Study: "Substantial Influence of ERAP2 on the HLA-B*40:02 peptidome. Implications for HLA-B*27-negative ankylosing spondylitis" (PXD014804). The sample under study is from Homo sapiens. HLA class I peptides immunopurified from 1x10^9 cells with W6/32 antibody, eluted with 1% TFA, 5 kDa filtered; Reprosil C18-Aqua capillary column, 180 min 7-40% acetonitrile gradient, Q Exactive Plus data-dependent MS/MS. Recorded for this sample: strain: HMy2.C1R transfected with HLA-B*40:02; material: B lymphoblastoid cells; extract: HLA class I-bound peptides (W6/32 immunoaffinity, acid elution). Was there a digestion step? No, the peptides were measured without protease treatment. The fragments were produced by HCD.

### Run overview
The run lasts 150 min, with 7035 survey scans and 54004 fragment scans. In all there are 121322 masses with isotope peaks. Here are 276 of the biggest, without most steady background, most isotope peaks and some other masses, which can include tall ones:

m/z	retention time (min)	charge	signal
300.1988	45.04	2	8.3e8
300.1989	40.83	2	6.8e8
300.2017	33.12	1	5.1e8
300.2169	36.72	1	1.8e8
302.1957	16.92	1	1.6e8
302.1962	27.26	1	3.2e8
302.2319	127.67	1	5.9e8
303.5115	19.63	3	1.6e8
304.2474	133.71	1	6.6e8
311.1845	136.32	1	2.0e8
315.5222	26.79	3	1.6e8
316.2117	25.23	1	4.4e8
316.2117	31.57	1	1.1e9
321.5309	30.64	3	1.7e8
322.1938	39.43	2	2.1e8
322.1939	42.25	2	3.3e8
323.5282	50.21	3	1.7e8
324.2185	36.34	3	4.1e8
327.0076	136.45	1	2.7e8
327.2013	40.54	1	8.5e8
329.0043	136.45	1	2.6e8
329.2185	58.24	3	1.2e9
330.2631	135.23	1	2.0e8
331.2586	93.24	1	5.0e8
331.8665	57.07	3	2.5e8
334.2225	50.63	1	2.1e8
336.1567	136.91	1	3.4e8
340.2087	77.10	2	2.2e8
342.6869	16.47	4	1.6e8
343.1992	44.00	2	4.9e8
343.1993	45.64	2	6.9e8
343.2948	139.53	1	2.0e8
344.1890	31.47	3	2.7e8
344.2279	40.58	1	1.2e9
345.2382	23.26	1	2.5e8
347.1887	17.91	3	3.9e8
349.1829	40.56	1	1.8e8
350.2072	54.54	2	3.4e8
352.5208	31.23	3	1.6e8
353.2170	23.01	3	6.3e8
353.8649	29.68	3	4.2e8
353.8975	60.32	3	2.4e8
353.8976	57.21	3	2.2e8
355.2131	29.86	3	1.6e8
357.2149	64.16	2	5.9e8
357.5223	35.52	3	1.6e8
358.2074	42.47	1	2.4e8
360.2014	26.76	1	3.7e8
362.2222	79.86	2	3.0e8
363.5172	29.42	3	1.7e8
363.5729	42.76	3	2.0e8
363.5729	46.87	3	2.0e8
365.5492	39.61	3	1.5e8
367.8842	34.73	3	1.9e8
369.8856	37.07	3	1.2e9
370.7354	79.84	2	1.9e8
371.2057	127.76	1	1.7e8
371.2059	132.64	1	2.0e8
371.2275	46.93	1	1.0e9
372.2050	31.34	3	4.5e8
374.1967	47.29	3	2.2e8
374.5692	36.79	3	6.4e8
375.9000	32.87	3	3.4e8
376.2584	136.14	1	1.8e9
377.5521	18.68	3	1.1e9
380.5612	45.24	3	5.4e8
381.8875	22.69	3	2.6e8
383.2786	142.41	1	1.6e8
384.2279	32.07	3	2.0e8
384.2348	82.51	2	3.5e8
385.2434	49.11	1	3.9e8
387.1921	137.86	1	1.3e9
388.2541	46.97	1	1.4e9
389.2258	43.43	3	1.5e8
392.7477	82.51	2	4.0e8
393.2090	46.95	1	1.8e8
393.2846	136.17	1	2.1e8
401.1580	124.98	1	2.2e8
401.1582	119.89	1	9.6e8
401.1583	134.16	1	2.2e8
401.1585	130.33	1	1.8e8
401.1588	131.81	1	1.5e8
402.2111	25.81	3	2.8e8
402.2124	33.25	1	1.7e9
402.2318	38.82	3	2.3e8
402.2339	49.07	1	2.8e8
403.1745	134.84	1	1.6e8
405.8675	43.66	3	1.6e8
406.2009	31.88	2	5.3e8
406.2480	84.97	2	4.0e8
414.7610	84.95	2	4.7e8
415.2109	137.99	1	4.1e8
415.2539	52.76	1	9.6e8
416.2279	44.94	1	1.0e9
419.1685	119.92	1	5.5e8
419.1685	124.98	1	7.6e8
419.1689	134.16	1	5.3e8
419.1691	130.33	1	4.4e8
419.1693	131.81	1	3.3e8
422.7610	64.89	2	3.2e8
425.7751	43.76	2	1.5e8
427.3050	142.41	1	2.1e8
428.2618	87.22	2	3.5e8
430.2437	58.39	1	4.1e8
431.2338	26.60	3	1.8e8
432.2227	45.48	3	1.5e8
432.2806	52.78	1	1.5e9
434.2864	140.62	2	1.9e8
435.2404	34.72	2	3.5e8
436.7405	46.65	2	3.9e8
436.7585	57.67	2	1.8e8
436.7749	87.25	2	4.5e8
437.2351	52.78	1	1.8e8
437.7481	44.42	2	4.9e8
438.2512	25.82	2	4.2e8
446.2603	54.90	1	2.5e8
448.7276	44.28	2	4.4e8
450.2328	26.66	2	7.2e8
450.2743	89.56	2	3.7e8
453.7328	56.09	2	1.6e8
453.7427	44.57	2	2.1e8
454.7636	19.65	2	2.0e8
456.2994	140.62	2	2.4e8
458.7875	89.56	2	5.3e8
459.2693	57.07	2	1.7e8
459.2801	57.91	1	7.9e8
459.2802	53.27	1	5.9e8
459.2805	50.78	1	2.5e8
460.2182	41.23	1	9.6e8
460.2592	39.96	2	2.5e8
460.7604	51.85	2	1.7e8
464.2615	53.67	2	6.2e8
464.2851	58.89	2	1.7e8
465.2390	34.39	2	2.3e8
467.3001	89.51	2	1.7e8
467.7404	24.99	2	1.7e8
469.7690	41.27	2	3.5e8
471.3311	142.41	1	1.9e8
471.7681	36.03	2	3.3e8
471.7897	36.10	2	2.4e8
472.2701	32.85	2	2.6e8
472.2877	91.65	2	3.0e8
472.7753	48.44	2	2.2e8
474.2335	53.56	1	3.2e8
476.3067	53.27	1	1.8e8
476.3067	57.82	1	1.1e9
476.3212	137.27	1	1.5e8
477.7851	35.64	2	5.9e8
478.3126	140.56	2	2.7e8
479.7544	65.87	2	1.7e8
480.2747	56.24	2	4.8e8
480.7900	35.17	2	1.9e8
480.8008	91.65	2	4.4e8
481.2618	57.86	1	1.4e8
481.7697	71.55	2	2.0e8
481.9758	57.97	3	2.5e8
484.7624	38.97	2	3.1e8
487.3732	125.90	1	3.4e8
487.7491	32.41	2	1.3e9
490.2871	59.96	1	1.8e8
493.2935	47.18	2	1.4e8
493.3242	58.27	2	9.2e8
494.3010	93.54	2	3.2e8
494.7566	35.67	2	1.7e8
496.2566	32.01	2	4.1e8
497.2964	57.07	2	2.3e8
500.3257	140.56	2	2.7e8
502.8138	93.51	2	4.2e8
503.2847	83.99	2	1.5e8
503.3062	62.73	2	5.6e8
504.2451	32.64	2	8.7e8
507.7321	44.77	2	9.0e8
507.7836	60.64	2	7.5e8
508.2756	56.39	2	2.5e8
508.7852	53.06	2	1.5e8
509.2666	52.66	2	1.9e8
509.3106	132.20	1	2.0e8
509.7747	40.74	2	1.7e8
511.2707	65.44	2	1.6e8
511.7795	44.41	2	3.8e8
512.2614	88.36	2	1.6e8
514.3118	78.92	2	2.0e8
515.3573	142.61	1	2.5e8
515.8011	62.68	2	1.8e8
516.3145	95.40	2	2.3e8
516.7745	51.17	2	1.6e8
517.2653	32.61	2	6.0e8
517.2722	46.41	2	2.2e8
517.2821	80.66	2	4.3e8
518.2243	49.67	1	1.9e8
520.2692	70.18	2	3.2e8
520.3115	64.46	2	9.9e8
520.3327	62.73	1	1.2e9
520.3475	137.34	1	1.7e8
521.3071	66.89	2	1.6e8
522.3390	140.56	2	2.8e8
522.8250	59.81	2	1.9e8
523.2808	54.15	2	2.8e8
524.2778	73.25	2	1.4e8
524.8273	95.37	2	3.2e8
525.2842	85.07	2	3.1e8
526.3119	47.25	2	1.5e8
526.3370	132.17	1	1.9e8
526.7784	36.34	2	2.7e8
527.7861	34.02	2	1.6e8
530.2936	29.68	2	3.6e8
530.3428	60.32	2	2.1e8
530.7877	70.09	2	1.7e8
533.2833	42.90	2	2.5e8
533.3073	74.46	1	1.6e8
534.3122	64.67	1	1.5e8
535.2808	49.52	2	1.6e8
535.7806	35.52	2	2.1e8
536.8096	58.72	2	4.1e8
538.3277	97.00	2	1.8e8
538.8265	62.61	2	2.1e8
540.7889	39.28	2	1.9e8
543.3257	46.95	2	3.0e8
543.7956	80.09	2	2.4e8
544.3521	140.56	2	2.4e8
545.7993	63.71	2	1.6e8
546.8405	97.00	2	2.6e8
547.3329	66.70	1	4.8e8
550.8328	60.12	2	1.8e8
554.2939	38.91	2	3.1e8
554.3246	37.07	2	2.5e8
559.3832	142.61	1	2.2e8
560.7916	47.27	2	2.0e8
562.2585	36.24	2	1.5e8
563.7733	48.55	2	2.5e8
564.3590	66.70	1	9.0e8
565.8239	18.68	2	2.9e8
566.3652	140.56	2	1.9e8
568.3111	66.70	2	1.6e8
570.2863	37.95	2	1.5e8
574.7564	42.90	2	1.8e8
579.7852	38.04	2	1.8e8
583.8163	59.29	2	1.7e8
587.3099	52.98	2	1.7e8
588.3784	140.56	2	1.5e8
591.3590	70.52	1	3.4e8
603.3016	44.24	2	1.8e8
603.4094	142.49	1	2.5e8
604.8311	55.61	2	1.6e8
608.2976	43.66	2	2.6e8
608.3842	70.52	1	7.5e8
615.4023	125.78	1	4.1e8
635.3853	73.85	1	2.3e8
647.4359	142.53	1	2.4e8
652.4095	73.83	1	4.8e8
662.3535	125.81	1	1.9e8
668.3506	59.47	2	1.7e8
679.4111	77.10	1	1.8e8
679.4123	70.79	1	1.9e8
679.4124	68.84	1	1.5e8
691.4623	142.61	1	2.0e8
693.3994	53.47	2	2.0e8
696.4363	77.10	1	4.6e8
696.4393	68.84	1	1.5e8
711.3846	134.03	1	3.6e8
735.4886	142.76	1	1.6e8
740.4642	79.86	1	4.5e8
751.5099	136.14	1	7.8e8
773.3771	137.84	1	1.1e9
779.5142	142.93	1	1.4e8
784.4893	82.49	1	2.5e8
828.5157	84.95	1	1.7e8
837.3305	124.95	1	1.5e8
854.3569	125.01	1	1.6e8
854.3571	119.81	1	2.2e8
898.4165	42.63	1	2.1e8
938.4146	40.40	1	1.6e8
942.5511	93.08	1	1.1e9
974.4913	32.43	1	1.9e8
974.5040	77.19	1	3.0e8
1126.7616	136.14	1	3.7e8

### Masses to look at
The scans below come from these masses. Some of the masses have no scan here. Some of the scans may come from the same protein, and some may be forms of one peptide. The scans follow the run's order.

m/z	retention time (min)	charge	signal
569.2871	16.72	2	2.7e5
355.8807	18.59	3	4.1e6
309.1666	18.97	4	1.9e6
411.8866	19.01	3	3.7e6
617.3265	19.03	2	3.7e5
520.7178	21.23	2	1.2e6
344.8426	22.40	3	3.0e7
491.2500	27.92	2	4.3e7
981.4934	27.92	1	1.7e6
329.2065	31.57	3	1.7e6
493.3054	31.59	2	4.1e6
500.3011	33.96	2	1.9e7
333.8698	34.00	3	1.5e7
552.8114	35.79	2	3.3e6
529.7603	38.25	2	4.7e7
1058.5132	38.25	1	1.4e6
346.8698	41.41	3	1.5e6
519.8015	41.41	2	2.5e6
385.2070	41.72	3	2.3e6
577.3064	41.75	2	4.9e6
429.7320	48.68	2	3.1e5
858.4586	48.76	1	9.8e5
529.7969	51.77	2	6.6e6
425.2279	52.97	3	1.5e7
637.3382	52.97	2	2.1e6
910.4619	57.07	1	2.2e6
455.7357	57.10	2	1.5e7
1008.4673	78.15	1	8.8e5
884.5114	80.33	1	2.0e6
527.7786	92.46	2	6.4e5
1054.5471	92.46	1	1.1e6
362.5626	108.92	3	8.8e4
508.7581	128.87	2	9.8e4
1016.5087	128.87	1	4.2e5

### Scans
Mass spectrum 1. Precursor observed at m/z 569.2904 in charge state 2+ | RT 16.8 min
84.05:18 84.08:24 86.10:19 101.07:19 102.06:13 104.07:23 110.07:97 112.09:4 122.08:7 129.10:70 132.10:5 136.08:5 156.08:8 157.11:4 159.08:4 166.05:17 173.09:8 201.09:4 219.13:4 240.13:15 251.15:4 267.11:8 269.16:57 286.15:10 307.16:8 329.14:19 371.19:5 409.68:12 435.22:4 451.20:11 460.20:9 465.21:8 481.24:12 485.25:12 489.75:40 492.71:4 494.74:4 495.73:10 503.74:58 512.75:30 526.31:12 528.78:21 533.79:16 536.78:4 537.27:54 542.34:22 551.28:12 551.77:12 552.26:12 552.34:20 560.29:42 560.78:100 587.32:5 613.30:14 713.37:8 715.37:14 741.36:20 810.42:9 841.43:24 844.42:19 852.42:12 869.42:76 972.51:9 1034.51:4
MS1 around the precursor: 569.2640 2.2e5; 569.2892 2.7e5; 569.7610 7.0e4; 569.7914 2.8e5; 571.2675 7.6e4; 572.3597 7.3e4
Suggested sequence: REAQQQQHL [0.99]
Interpreted peaks: 84.05 [E-H2O immonium], 86.10 [L/I immonium], 101.07 [Q immonium], 102.06 [E immonium], 110.07 [H immonium], 112.09 [R-NH3 immonium], 132.10 [y_1], 173.09 [internal EA-CO], 201.09 [internal EA], 251.15 [y_2-H2O], 269.16 [y_2], 286.15 [b_2], 307.16 [b_5++], 371.19 [b_6++], 435.22 [b_7++], 485.25 [b_4], 494.74 [b_8-H2O++], 503.74 [b_8++], 560.29 [p-H2O++], 560.78 [p-NH3++], 613.30 [b_5], 713.37 [a_6], 741.36 [b_6], 841.43 [a_7], 869.42 [b_7]

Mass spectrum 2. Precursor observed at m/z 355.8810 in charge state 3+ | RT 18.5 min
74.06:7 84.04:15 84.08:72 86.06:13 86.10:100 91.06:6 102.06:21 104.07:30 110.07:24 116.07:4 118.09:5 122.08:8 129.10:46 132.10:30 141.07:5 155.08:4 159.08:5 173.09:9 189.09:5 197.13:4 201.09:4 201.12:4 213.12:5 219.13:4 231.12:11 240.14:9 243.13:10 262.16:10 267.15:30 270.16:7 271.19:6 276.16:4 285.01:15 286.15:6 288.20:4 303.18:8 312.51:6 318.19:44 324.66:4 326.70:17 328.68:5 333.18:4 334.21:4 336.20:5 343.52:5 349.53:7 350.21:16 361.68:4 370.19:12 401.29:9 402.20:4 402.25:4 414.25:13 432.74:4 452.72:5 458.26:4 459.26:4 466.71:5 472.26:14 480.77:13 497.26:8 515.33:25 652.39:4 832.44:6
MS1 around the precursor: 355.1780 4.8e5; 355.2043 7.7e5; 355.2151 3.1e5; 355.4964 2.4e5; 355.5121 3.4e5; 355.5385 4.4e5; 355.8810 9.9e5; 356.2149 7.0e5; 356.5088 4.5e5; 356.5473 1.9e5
Suggested sequence: REKHNIRL [0.99]
Interpreted peaks: 84.04 [E-H2O immonium], 84.08 [K-NH3 immonium], 86.10 [L/I immonium], 102.06 [E immonium], 110.07 [H immonium], 132.10 [y_1], 267.15 [b_4-H2O++], 276.16 [b_4++], 286.15 [b_2], 288.20 [y_2], 318.19 [y_5-NH3++], 324.66 [b_5-NH3++], 326.70 [y_5++], 350.21 [p-NH3+++], 401.29 [y_3], 414.25 [b_3], 459.26 [b_7-NH3++], 515.33 [y_4], 652.39 [y_5]

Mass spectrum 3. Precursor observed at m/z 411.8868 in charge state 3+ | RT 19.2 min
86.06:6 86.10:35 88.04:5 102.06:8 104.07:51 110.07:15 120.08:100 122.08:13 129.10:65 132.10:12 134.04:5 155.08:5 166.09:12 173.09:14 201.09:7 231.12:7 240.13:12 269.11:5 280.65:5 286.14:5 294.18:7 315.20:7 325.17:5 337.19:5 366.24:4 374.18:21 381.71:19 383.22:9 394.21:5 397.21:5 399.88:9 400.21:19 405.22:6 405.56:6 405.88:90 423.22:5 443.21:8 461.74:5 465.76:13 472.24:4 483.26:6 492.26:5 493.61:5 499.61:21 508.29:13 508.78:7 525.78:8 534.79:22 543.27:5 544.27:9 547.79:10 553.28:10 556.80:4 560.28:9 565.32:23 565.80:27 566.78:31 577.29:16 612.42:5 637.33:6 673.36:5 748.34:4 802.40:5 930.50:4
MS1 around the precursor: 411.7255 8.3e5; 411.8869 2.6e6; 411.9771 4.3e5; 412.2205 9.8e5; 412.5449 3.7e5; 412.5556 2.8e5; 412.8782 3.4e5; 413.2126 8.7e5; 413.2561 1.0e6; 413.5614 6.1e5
Suggested sequence: KEVDGKSRDSL [0.90]
Interpreted peaks: 86.10 [L/I immonium], 88.04 [D immonium], 102.06 [E immonium], 132.10 [y_1], 240.13 [b_2-H2O], 381.71 [y_7++], 405.88 [p-H2O+++], 472.24 [b_4], 544.27 [y_10-H2O++], 553.28 [y_10++], 577.29 [y_5]

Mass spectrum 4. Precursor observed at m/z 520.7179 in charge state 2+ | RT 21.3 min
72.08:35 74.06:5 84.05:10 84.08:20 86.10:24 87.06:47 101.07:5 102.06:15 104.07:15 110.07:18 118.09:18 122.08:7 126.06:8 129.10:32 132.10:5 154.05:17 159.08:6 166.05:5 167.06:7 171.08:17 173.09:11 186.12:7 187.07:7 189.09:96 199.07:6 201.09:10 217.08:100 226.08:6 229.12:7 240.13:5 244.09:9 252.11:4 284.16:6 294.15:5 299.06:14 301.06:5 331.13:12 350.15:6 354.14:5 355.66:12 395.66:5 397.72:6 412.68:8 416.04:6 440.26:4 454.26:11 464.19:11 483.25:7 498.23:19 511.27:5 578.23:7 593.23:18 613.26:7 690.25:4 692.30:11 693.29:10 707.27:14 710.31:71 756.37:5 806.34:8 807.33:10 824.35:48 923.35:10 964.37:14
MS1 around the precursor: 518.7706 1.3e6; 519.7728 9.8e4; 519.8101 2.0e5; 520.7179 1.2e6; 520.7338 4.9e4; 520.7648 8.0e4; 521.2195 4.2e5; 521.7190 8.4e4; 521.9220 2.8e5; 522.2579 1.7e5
Suggested sequence: SENPDHNEV [0.99]
Interpreted peaks: 72.08 [V immonium], 84.05 [E-H2O immonium], 87.06 [N immonium], 102.06 [E immonium], 110.07 [H immonium], 118.09 [y_1], 189.09 [a_2], 199.07 [b_2-H2O], 217.08 [b_2], 226.08 [internal EN-H2O], 229.12 [y_2-H2O], 244.09 [internal EN], 252.11 [internal HN], 331.13 [b_3], 350.15 [internal PDH], 355.66 [y_6++], 412.68 [y_7++], 464.19 [internal NPDH], 498.23 [y_4], 593.23 [internal PDHNE], 613.26 [y_5], 692.30 [y_6-H2O], 693.29 [y_6-NH3], 710.31 [y_6], 806.34 [y_7-H2O], 807.33 [y_7-NH3], 824.35 [y_7], 923.35 [b_8]

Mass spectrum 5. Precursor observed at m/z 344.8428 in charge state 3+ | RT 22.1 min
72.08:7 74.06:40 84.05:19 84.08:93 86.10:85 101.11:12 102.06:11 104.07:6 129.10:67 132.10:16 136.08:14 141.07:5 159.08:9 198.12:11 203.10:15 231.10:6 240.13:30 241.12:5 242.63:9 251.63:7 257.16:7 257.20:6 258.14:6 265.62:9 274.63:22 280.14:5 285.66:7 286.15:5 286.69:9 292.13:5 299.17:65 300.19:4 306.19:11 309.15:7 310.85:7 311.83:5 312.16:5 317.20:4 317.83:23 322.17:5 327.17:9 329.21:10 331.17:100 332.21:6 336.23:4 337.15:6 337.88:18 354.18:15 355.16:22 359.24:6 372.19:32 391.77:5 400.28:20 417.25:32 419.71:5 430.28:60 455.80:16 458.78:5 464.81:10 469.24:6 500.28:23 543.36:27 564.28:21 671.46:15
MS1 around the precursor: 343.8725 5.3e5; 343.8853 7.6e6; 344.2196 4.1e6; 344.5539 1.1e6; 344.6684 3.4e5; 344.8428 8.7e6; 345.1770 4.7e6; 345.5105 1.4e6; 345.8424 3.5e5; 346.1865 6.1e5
Suggested sequence: unassigned

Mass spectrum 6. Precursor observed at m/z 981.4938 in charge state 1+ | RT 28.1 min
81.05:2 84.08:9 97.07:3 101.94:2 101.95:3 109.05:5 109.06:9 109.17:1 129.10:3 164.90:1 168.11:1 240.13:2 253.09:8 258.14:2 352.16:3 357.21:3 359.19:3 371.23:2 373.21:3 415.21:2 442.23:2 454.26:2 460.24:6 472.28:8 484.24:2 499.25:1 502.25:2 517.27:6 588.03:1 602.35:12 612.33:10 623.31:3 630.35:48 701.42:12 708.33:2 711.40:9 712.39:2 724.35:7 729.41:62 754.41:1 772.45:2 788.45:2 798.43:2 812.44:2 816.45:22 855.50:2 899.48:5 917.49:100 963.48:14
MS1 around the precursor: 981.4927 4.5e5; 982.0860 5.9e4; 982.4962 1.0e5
Suggested sequence: KETTGIVSM(+15.99) [0.99]
Interpreted peaks: 84.08 [K-NH3 immonium], 253.09 [y_2], 258.14 [b_2], 352.16 [y_3], 357.21 [internal GIVS], 359.19 [b_3], 371.23 [internal TGIV], 373.21 [internal TTGI], 442.23 [b_4-H2O], 460.24 [b_4], 499.25 [b_5-H2O], 517.27 [b_5], 602.35 [a_6], 612.33 [b_6-H2O], 623.31 [y_6], 630.35 [b_6], 701.42 [a_7], 711.40 [b_7-H2O], 712.39 [b_7-NH3], 724.35 [y_7], 729.41 [b_7], 788.45 [a_8], 798.43 [b_8-H2O], 816.45 [b_8], 917.49 [p-CH4SO], 963.48 [p-H2O]

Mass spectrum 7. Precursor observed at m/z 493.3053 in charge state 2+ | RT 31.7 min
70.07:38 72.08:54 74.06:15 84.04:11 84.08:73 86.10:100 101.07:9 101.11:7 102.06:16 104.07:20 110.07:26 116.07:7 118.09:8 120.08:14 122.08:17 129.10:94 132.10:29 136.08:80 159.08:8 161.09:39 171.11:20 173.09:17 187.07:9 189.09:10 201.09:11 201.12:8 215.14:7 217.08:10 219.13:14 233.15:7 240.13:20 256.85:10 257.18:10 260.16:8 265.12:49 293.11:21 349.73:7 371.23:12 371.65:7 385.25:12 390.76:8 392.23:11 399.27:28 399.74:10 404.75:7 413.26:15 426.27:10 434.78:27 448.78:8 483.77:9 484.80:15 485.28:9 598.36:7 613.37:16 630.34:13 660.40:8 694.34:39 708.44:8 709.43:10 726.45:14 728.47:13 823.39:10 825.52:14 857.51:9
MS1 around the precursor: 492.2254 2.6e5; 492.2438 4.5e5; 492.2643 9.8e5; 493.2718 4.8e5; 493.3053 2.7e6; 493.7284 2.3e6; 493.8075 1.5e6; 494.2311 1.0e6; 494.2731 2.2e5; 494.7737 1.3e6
Suggested sequence: KEINKIVAA [0.99]
Interpreted peaks: 72.08 [V immonium], 84.04 [E-H2O immonium], 84.08 [K-NH3 immonium], 86.10 [L/I immonium], 101.11 [a_1], 102.06 [E immonium], 161.09 [y_2], 240.13 [b_2-H2O], 260.16 [y_3], 371.23 [b_3], 404.75 [b_7-NH3++], 413.26 [b_7++], 448.78 [b_8++], 484.80 [p-NH3++], 598.36 [y_6-NH3], 613.37 [b_5], 708.44 [b_6-H2O], 709.43 [b_6-NH3], 726.45 [b_6], 728.47 [y_7], 825.52 [b_7], 857.51 [y_8]

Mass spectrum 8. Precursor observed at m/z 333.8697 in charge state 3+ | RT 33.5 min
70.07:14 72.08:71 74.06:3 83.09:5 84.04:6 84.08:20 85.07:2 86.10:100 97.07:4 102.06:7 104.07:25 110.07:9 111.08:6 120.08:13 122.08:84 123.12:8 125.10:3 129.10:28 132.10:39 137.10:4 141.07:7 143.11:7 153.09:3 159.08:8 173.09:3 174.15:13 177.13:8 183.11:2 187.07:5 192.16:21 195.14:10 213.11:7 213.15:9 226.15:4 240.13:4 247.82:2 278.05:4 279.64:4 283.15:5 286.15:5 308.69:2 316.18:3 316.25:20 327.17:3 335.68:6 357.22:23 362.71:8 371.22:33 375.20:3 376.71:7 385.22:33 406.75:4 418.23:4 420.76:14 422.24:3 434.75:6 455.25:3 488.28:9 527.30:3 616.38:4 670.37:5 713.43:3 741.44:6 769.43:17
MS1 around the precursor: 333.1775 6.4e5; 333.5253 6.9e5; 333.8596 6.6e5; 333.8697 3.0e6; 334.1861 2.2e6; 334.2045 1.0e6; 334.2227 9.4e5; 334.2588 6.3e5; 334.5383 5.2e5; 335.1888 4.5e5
Suggested sequence: KERAQGVVL [0.90]
Interpreted peaks: 72.08 [V immonium], 84.04 [E-H2O immonium], 84.08 [K-NH3 immonium], 86.10 [L/I immonium], 102.06 [E immonium], 132.10 [y_1], 240.13 [b_2-H2O], 327.17 [b_6-NH3++], 335.68 [b_6++], 376.71 [b_7-NH3++], 385.22 [b_7++], 434.75 [b_8++], 670.37 [b_6], 741.44 [a_7], 769.43 [b_7]

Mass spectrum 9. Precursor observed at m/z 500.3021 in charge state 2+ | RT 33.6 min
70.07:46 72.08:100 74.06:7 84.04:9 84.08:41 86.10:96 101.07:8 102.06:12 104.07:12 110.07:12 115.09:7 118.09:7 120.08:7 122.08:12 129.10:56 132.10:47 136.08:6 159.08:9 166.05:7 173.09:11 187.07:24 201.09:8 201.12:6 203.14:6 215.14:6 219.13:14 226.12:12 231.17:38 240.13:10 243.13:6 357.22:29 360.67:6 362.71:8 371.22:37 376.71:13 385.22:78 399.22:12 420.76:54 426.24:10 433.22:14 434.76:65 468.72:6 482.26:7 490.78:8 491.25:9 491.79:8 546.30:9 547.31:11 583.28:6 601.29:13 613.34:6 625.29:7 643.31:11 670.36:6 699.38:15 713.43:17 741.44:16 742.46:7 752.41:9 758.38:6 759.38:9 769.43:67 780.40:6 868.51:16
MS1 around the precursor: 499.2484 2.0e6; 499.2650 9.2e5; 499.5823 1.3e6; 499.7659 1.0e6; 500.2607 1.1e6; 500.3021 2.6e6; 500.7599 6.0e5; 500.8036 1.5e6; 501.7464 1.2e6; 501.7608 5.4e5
The same neutral mass as scan 8, in a different charge state and at about the same time. The peaks in common include scan 8's b_6, b_7, b_7++, b_8++ and y_1.
Suggested sequence: KERAQGVVL [0.99]
Interpreted peaks: 72.08 [V immonium], 84.04 [E-H2O immonium], 84.08 [K-NH3 immonium], 86.10 [L/I immonium], 101.07 [Q immonium], 102.06 [E immonium], 132.10 [y_1], 231.17 [y_2], 240.13 [b_2-H2O], 376.71 [b_7-NH3++], 385.22 [b_7++], 426.24 [b_8-NH3++], 434.76 [b_8++], 491.79 [p-NH3++], 613.34 [b_5], 670.36 [b_6], 741.44 [a_7], 742.46 [y_7], 752.41 [b_7-NH3], 769.43 [b_7]

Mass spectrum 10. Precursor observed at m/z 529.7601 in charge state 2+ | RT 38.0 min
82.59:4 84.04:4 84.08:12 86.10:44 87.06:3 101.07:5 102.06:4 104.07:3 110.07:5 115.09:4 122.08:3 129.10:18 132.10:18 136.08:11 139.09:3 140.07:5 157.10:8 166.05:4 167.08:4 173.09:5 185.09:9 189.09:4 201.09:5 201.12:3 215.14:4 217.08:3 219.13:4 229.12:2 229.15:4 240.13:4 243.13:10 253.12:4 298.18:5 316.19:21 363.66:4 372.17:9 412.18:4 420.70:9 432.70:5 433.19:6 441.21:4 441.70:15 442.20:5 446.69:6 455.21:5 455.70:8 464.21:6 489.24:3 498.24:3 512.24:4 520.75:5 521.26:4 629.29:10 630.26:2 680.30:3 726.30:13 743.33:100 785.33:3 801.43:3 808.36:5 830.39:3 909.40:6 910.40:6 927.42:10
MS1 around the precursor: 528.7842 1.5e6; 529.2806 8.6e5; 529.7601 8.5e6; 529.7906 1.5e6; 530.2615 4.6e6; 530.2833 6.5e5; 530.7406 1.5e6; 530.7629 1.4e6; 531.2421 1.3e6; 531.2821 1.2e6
Suggested sequence: LERDDNPSL [0.99]
Interpreted peaks: 84.04 [E-H2O immonium], 86.10 [L/I immonium], 87.06 [N immonium], 102.06 [E immonium], 132.10 [y_1], 157.10 [internal PS-CO], 167.08 [internal PS-H2O], 185.09 [internal PS], 201.12 [y_2-H2O], 215.14 [a_2], 219.13 [y_2], 243.13 [b_2], 298.18 [y_3-H2O], 316.19 [y_3], 363.66 [b_6-NH3++], 372.17 [b_6++], 412.18 [b_7-NH3++], 420.70 [b_7++], 455.21 [b_8-H2O++], 455.70 [b_8-NH3++], 629.29 [b_5], 726.30 [b_6-NH3], 743.33 [b_6], 909.40 [b_8-H2O], 910.40 [b_8-NH3], 927.42 [b_8]

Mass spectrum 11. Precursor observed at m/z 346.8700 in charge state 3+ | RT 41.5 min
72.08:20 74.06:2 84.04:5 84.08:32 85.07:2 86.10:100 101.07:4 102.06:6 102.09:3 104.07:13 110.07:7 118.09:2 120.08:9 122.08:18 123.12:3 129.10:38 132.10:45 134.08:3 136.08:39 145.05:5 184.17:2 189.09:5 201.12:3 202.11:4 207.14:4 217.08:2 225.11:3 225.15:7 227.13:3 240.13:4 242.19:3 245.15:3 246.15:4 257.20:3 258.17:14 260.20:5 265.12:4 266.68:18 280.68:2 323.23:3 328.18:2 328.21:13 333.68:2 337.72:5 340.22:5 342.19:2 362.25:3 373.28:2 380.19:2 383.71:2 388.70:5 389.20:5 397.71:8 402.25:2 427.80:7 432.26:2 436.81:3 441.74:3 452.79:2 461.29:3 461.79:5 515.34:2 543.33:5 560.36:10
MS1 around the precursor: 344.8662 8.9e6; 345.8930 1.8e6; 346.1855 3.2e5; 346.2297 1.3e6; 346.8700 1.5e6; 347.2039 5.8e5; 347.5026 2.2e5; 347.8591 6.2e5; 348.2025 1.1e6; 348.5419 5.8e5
Suggested sequence: KEAIHSQLL [0.90]
Interpreted peaks: 84.04 [E-H2O immonium], 84.08 [K-NH3 immonium], 86.10 [L/I immonium], 101.07 [Q immonium], 102.06 [E immonium], 110.07 [H immonium], 132.10 [y_1], 240.13 [b_2-H2O], 333.68 [b_6++], 388.70 [b_7-H2O++], 389.20 [b_7-NH3++], 397.71 [b_7++]

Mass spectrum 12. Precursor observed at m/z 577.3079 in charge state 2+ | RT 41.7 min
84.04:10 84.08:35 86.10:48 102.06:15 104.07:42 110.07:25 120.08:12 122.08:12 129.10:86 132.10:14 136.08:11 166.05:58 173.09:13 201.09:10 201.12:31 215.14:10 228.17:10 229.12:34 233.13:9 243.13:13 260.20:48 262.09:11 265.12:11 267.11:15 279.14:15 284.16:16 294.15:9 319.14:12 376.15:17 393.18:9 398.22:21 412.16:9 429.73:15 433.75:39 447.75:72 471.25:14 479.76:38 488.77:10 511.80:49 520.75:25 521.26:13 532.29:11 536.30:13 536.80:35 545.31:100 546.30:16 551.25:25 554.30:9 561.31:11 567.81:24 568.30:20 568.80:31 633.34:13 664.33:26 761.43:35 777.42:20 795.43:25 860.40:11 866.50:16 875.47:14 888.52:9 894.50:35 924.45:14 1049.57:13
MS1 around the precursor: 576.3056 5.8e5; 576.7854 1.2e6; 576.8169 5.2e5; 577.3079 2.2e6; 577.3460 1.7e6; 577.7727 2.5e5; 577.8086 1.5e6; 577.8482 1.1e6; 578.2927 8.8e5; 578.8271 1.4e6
Suggested sequence: REVFTKNM(+15.99)L [0.99]
Interpreted peaks: 84.04 [E-H2O immonium], 84.08 [K-NH3 immonium], 86.10 [L/I immonium], 102.06 [E immonium], 120.08 [F immonium], 132.10 [y_1], 215.14 [y_2-CH4SO], 279.14 [y_2], 376.15 [y_3-NH3], 393.18 [y_3], 429.73 [b_7-NH3++], 532.29 [b_4], 545.31 [p-CH4SO++], 568.30 [p-H2O++], 568.80 [p-NH3++], 633.34 [b_5], 761.43 [b_6], 875.47 [b_7]

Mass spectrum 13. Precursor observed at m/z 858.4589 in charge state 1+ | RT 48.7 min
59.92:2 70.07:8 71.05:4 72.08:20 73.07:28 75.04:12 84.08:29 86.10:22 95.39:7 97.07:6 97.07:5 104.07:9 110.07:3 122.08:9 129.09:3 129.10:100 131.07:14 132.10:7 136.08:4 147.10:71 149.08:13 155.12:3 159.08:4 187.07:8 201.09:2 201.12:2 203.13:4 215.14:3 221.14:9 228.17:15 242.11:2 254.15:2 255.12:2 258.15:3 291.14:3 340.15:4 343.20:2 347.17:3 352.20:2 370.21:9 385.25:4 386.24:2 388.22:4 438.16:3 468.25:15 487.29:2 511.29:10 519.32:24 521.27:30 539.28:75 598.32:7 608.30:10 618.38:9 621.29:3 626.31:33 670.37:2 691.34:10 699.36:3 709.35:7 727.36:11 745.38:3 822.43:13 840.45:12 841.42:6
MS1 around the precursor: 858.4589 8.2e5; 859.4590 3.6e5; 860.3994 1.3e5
Suggested sequence: (-17.03)-QEVKASTL [0.99]
Interpreted peaks: 72.08 [V immonium], 84.08 [K-NH3 immonium], 86.10 [L/I immonium], 132.10 [y_1], 215.14 [y_2-H2O], 340.15 [b_3], 386.24 [internal VKAS], 388.22 [internal KAST], 468.25 [b_4], 511.29 [a_5], 519.32 [y_5], 521.27 [b_5-H2O], 539.28 [b_5], 598.32 [a_6], 608.30 [b_6-H2O], 618.38 [y_6], 626.31 [b_6], 709.35 [b_7-H2O], 727.36 [b_7], 840.45 [p-H2O], 841.42 [p-NH3]

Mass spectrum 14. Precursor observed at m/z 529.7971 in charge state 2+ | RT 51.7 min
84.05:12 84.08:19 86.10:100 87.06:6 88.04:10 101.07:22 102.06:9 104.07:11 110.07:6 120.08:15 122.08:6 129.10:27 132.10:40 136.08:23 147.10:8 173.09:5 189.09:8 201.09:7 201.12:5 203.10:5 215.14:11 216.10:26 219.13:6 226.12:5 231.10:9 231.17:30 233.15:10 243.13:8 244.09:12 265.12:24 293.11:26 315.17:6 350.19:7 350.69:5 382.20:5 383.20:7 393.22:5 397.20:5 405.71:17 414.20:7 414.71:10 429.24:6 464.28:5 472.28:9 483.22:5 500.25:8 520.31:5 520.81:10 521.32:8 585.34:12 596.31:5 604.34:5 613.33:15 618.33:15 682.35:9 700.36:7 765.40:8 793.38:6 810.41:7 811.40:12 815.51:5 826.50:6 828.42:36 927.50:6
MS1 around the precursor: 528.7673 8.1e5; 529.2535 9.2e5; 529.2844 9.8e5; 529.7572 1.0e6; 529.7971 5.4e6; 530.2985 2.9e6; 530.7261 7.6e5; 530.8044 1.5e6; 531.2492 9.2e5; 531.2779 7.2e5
Suggested sequence: NEKQISQVL [0.99]
Interpreted peaks: 84.05 [E-H2O immonium], 84.08 [K-NH3 immonium], 86.10 [L/I immonium], 87.06 [a_1], 101.07 [Q immonium], 102.06 [E immonium], 132.10 [y_1], 201.12 [internal IS], 216.10 [a_2], 231.17 [y_2], 244.09 [b_2], 315.17 [internal SQV], 350.69 [b_6++], 405.71 [b_7-H2O++], 414.71 [b_7++], 429.24 [y_4-NH3], 483.22 [b_4-NH3], 500.25 [b_4], 585.34 [a_5], 596.31 [b_5-NH3], 613.33 [b_5], 682.35 [b_6-H2O], 700.36 [b_6], 810.41 [b_7-H2O], 811.40 [b_7-NH3], 815.51 [y_7], 828.42 [b_7], 927.50 [b_8]

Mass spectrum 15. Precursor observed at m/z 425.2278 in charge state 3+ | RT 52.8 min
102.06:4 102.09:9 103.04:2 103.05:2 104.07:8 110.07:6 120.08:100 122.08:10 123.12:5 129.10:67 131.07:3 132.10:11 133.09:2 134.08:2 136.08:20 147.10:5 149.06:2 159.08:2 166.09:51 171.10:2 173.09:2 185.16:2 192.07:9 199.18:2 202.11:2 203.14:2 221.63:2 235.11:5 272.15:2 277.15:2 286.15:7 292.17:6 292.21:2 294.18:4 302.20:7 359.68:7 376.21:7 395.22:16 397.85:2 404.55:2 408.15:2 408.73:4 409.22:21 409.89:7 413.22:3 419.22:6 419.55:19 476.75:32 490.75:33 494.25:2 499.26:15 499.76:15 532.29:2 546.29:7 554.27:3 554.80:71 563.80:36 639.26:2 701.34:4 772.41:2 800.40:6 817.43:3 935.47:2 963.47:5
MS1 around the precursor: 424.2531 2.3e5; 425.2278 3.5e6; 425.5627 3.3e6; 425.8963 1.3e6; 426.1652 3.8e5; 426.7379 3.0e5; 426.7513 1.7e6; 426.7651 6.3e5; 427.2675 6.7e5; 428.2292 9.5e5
Suggested sequence: REREFVYKF [0.99]
Interpreted peaks: 102.06 [E immonium], 120.08 [F immonium], 136.08 [Y immonium], 166.09 [y_1], 221.63 [b_3++], 277.15 [y_2-NH3], 286.15 [b_2], 292.17 [internal YK], 294.18 [y_2], 359.68 [b_5++], 409.22 [b_6++], 419.22 [p-H2O+++], 419.55 [p-NH3+++], 490.75 [b_7++], 532.29 [internal REFV], 546.29 [b_8-NH3++], 554.27 [b_4-NH3], 554.80 [b_8++], 701.34 [b_5-NH3], 800.40 [b_6-NH3], 817.43 [b_6], 963.47 [b_7-NH3]

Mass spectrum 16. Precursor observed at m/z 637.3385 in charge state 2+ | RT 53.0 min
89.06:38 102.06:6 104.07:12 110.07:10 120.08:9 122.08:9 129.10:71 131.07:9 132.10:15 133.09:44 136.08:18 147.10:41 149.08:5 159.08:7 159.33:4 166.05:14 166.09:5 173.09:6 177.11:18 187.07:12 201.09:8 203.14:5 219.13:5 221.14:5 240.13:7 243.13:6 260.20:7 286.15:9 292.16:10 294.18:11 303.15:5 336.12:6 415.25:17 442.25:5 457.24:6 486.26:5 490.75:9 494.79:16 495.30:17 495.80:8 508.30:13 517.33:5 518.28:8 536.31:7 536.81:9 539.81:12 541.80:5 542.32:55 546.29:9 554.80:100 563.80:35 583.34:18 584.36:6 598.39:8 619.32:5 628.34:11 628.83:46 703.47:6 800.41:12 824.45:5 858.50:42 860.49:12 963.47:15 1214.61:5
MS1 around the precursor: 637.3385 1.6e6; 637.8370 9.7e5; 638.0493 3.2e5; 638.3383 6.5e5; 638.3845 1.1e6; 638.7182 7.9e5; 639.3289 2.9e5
The same neutral mass as scan 15, in a different charge state and at about the same time. Recurring here: that scan's b_2, b_7++, b_8++, y_1 and y_2.
Suggested sequence: REREFVYKF [0.99]
Interpreted peaks: 102.06 [E immonium], 120.08 [F immonium], 136.08 [Y immonium], 166.09 [y_1], 286.15 [b_2], 294.18 [y_2], 442.25 [b_3], 457.24 [y_3], 486.26 [y_7-NH3++], 490.75 [b_7++], 546.29 [b_8-NH3++], 554.80 [b_8++], 628.34 [p-H2O++], 628.83 [p-NH3++], 800.41 [b_6-NH3], 963.47 [b_7-NH3]

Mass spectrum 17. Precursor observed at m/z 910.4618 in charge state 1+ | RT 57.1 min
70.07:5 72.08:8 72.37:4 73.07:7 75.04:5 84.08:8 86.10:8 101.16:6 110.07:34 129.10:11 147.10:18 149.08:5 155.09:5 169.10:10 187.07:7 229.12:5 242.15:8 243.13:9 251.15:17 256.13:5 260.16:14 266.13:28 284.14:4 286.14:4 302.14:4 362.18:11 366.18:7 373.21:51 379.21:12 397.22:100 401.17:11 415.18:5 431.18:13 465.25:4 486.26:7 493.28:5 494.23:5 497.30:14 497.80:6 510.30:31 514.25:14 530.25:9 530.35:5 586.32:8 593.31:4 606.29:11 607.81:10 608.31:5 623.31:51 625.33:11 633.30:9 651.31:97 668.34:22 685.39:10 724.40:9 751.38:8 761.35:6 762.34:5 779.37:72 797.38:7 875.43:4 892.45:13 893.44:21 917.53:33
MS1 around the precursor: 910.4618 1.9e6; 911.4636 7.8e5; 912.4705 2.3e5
Suggested sequence: GEVDLHQL [0.99]
Interpreted peaks: 72.08 [V immonium], 86.10 [L/I immonium], 110.07 [H immonium], 187.07 [b_2], 229.12 [internal EV], 242.15 [y_2-H2O], 251.15 [internal LH], 260.16 [y_2], 266.13 [internal HQ], 286.14 [b_3], 366.18 [internal DLH], 379.21 [y_3-H2O], 397.22 [y_3], 401.17 [b_4], 465.25 [internal VDLH], 486.26 [a_5], 493.28 [y_4-NH3], 494.23 [internal DLHQ], 510.30 [y_4], 514.25 [b_5], 608.31 [y_5-NH3], 623.31 [a_6], 625.33 [y_5], 633.30 [b_6-H2O], 651.31 [b_6], 724.40 [y_6], 751.38 [a_7], 761.35 [b_7-H2O], 762.34 [b_7-NH3], 779.37 [b_7], 892.45 [p-H2O], 893.44 [p-NH3]

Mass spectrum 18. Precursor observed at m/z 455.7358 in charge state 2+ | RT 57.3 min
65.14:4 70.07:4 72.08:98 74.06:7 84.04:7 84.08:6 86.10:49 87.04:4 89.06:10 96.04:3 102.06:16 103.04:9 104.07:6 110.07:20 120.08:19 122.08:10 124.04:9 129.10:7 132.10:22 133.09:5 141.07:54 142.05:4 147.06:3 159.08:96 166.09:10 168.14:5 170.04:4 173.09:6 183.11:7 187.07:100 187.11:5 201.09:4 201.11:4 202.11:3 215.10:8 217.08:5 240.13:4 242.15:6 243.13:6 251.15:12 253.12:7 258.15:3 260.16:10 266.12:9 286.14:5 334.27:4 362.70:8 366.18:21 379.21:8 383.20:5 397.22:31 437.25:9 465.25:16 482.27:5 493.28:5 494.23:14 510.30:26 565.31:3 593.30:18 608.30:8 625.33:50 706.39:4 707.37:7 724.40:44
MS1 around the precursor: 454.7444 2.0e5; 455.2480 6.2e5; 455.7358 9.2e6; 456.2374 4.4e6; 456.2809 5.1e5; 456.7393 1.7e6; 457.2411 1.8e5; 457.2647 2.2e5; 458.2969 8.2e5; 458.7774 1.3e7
The same neutral mass as scan 17, in a different charge state and at about the same time. Recurring here: that scan's b_2, b_3, y_2, y_3, y_4, y_5 and y_6.
Suggested sequence: GEVDLHQL [0.99]
Interpreted peaks: 72.08 [V immonium], 84.04 [E-H2O immonium], 86.10 [L/I immonium], 102.06 [E immonium], 110.07 [H immonium], 132.10 [y_1], 159.08 [a_2], 187.07 [b_2], 187.11 [internal VD-CO], 215.10 [internal VD], 242.15 [y_2-H2O], 243.13 [y_2-NH3], 251.15 [internal LH], 258.15 [a_3], 260.16 [y_2], 266.12 [internal HQ], 286.14 [b_3], 362.70 [y_6++], 366.18 [internal DLH], 379.21 [y_3-H2O], 397.22 [y_3], 465.25 [internal VDLH], 493.28 [y_4-NH3], 494.23 [internal DLHQ], 510.30 [y_4], 608.30 [y_5-NH3], 625.33 [y_5], 706.39 [y_6-H2O], 707.37 [y_6-NH3], 724.40 [y_6]

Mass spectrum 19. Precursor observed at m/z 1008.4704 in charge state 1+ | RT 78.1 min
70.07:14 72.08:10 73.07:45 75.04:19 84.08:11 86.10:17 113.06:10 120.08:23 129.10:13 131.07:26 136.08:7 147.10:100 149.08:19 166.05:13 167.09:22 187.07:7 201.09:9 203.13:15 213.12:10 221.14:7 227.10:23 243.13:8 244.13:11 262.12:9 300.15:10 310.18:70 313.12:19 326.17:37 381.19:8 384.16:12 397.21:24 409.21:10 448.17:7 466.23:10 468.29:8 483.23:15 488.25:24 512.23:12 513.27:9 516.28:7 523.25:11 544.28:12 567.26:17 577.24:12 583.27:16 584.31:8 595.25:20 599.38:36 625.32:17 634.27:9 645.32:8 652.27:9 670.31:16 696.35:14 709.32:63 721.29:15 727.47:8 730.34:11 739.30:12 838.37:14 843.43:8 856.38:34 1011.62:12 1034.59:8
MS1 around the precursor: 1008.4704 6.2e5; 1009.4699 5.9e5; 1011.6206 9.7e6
Suggested sequence: GEIPEVAFM(+15.99) [0.99]
Interpreted peaks: 70.07 [P immonium], 72.08 [V immonium], 86.10 [L/I immonium], 120.08 [F immonium], 166.05 [y_1], 187.07 [b_2], 300.15 [b_3], 313.12 [y_2], 326.17 [internal PEV], 384.16 [y_3], 397.21 [b_4], 483.23 [y_4], 544.28 [internal PEVAF], 625.32 [b_6], 645.32 [y_6-CH4SO], 696.35 [b_7], 709.32 [y_6], 843.43 [b_8]

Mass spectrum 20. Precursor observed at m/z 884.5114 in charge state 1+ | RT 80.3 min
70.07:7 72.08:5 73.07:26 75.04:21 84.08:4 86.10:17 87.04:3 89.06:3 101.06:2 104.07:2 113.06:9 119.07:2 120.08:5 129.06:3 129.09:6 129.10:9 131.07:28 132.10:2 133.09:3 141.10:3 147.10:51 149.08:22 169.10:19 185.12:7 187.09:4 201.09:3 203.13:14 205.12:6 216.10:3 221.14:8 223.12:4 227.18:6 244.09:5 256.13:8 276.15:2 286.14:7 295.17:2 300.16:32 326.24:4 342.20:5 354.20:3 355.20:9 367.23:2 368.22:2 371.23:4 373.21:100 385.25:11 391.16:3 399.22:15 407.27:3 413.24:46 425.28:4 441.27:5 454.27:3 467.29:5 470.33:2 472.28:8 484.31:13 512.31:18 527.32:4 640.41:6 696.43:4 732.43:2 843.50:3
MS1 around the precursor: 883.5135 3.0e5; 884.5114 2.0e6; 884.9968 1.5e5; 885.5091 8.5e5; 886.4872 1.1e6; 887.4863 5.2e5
Suggested sequence: ADLLVPASV [0.90]
Interpreted peaks: 70.07 [P immonium], 72.08 [V immonium], 86.10 [L/I immonium], 205.12 [y_2], 256.13 [internal PAS], 276.15 [y_3], 300.16 [b_3], 326.24 [internal LLV], 342.20 [internal DLL], 355.20 [y_4-H2O], 373.21 [y_4], 385.25 [a_4], 413.24 [b_4], 441.27 [internal DLLV], 454.27 [y_5-H2O], 472.28 [y_5], 484.31 [a_5], 512.31 [b_5]

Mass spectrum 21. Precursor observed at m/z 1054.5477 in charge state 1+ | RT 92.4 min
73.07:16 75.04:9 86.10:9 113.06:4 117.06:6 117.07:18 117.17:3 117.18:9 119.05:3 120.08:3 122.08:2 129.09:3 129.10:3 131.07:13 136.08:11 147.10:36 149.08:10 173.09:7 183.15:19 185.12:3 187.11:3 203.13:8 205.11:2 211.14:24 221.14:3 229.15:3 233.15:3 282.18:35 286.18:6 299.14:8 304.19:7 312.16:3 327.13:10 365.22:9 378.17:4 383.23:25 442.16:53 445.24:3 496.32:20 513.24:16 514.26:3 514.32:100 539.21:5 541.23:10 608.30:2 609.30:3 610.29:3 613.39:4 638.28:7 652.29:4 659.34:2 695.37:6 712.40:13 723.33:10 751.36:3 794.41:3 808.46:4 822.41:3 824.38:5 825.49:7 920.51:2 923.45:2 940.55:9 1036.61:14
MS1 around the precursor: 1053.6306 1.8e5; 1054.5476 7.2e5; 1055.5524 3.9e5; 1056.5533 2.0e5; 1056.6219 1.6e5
Suggested sequence: YYDVPIATL [0.99]
Interpreted peaks: 86.10 [L/I immonium], 136.08 [Y immonium], 233.15 [y_2], 282.18 [internal PIA], 286.18 [y_3-H2O], 299.14 [a_2], 304.19 [y_3], 312.16 [internal DVP], 327.13 [b_2], 378.17 [internal YDV], 383.23 [internal PIAT], 442.16 [b_3], 496.32 [y_5-H2O], 513.24 [a_4], 514.32 [y_5], 541.23 [b_4], 610.29 [a_5], 613.39 [y_6], 638.28 [b_5], 751.36 [b_6], 794.41 [a_7], 822.41 [b_7], 923.45 [b_8]

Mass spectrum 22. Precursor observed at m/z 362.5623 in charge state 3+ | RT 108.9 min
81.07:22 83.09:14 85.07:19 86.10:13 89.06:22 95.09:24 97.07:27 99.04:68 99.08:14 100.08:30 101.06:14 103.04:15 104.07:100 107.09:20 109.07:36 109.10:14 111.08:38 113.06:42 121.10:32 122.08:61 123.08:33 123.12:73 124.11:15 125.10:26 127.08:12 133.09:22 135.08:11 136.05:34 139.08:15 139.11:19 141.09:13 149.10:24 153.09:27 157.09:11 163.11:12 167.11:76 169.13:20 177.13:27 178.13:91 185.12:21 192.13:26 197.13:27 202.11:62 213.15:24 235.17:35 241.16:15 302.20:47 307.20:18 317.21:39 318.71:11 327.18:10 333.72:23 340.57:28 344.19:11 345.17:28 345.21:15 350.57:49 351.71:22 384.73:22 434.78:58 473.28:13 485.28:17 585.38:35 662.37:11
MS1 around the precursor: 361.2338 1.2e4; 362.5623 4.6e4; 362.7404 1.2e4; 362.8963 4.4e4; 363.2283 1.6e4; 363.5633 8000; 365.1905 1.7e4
Suggested sequence: unidentified

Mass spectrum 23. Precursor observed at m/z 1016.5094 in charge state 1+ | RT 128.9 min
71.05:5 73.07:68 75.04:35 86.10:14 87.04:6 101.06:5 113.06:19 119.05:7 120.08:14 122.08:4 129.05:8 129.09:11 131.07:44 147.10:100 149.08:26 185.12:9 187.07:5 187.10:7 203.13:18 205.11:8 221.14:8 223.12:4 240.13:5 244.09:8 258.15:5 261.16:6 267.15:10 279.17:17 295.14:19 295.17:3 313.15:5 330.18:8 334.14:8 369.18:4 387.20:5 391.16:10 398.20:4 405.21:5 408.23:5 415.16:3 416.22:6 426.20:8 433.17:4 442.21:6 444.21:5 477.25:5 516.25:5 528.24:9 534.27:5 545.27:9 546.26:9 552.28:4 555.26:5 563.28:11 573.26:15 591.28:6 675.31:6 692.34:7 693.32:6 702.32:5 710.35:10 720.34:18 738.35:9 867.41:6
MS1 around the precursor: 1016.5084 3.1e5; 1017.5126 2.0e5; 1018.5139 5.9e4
Suggested sequence: GEGSLFFFL [0.99]
Interpreted peaks: 86.10 [L/I immonium], 120.08 [F immonium], 187.07 [b_2], 244.09 [b_3], 261.16 [y_2-H2O], 279.17 [y_2], 408.23 [y_3-H2O], 416.22 [a_5], 426.20 [b_5-H2O], 444.21 [b_5], 563.28 [a_6], 573.26 [b_6-H2O], 591.28 [b_6], 710.35 [a_7], 720.34 [b_7-H2O], 738.35 [b_7], 867.41 [b_8-H2O]

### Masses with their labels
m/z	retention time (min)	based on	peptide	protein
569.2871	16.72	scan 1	REAQQQQHL	CREBBP
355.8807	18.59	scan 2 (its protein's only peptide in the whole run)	REKHNIRL	PFDN2 (rests on one peptide)
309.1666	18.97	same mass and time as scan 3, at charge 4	KEVDGKSRDSL	NXF1
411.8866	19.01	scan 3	KEVDGKSRDSL	NXF1
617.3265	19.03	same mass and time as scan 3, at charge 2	KEVDGKSRDSL	NXF1
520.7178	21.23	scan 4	SENPDHNEV	TSPYL2
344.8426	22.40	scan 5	not assigned	-
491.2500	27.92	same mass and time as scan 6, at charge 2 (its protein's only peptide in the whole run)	KETTGIVSM(+15.99)	VPS45 (rests on one peptide)
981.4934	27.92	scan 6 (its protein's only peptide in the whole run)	KETTGIVSM(+15.99)	VPS45 (rests on one peptide)
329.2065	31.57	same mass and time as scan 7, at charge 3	KEINKIVAA	CNTRL
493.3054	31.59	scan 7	KEINKIVAA	CNTRL
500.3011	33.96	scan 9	KERAQGVVL	ARPC5L
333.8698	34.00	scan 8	KERAQGVVL	ARPC5L
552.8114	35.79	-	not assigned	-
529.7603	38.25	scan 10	LERDDNPSL	KPNA3 (or a close relative)
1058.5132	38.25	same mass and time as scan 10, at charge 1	LERDDNPSL	KPNA3 (or a close relative)
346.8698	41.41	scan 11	KEAIHSQLL	PFDN1
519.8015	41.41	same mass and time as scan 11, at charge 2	KEAIHSQLL	PFDN1
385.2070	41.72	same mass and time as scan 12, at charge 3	REVFTKNM(+15.99)L	RNF213
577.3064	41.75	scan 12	REVFTKNM(+15.99)L	RNF213
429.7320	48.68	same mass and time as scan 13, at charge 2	(-17.03)-QEVKASTL	RNF213
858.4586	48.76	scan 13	(-17.03)-QEVKASTL	RNF213
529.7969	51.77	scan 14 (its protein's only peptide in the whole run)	NEKQISQVL	ARHGAP35 (rests on one peptide)
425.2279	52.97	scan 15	REREFVYKF	FERRY3
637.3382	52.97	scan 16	REREFVYKF	FERRY3
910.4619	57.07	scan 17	GEVDLHQL	FERRY3
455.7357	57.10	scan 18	GEVDLHQL	FERRY3
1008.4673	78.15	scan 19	GEIPEVAFM(+15.99)	NXF1
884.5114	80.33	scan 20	ADLLVPASV	PHIP
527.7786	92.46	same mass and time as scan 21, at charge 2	YYDVPIATL	POLD1
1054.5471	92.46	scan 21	YYDVPIATL	POLD1
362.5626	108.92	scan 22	not assigned	-
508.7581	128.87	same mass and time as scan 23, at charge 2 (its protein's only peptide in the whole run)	GEGSLFFFL	ARMCX3 (rests on one peptide)
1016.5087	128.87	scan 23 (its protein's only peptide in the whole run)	GEGSLFFFL	ARMCX3 (rests on one peptide)

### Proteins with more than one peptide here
- Scans 3 and 19: 2 peptides of Nuclear RNA export factor 1 (NXF1, Q9UBU9). These scans cover residues 500-510 and 610-618 of its 619 residues.
- Scans 12 and 13: 2 peptides of E3 ubiquitin-protein ligase RNF213 (RNF213, Q63HN8). These scans cover residues 366-373 and 915-923 of its 5207 residues.
- Scans 15, 16, 17 and 18: 2 peptides of Ferry endosomal RAB5 effector complex subunit 3 (FERRY3, Q9NQ89). These scans cover residues 11-19 and 91-98 of its 552 residues.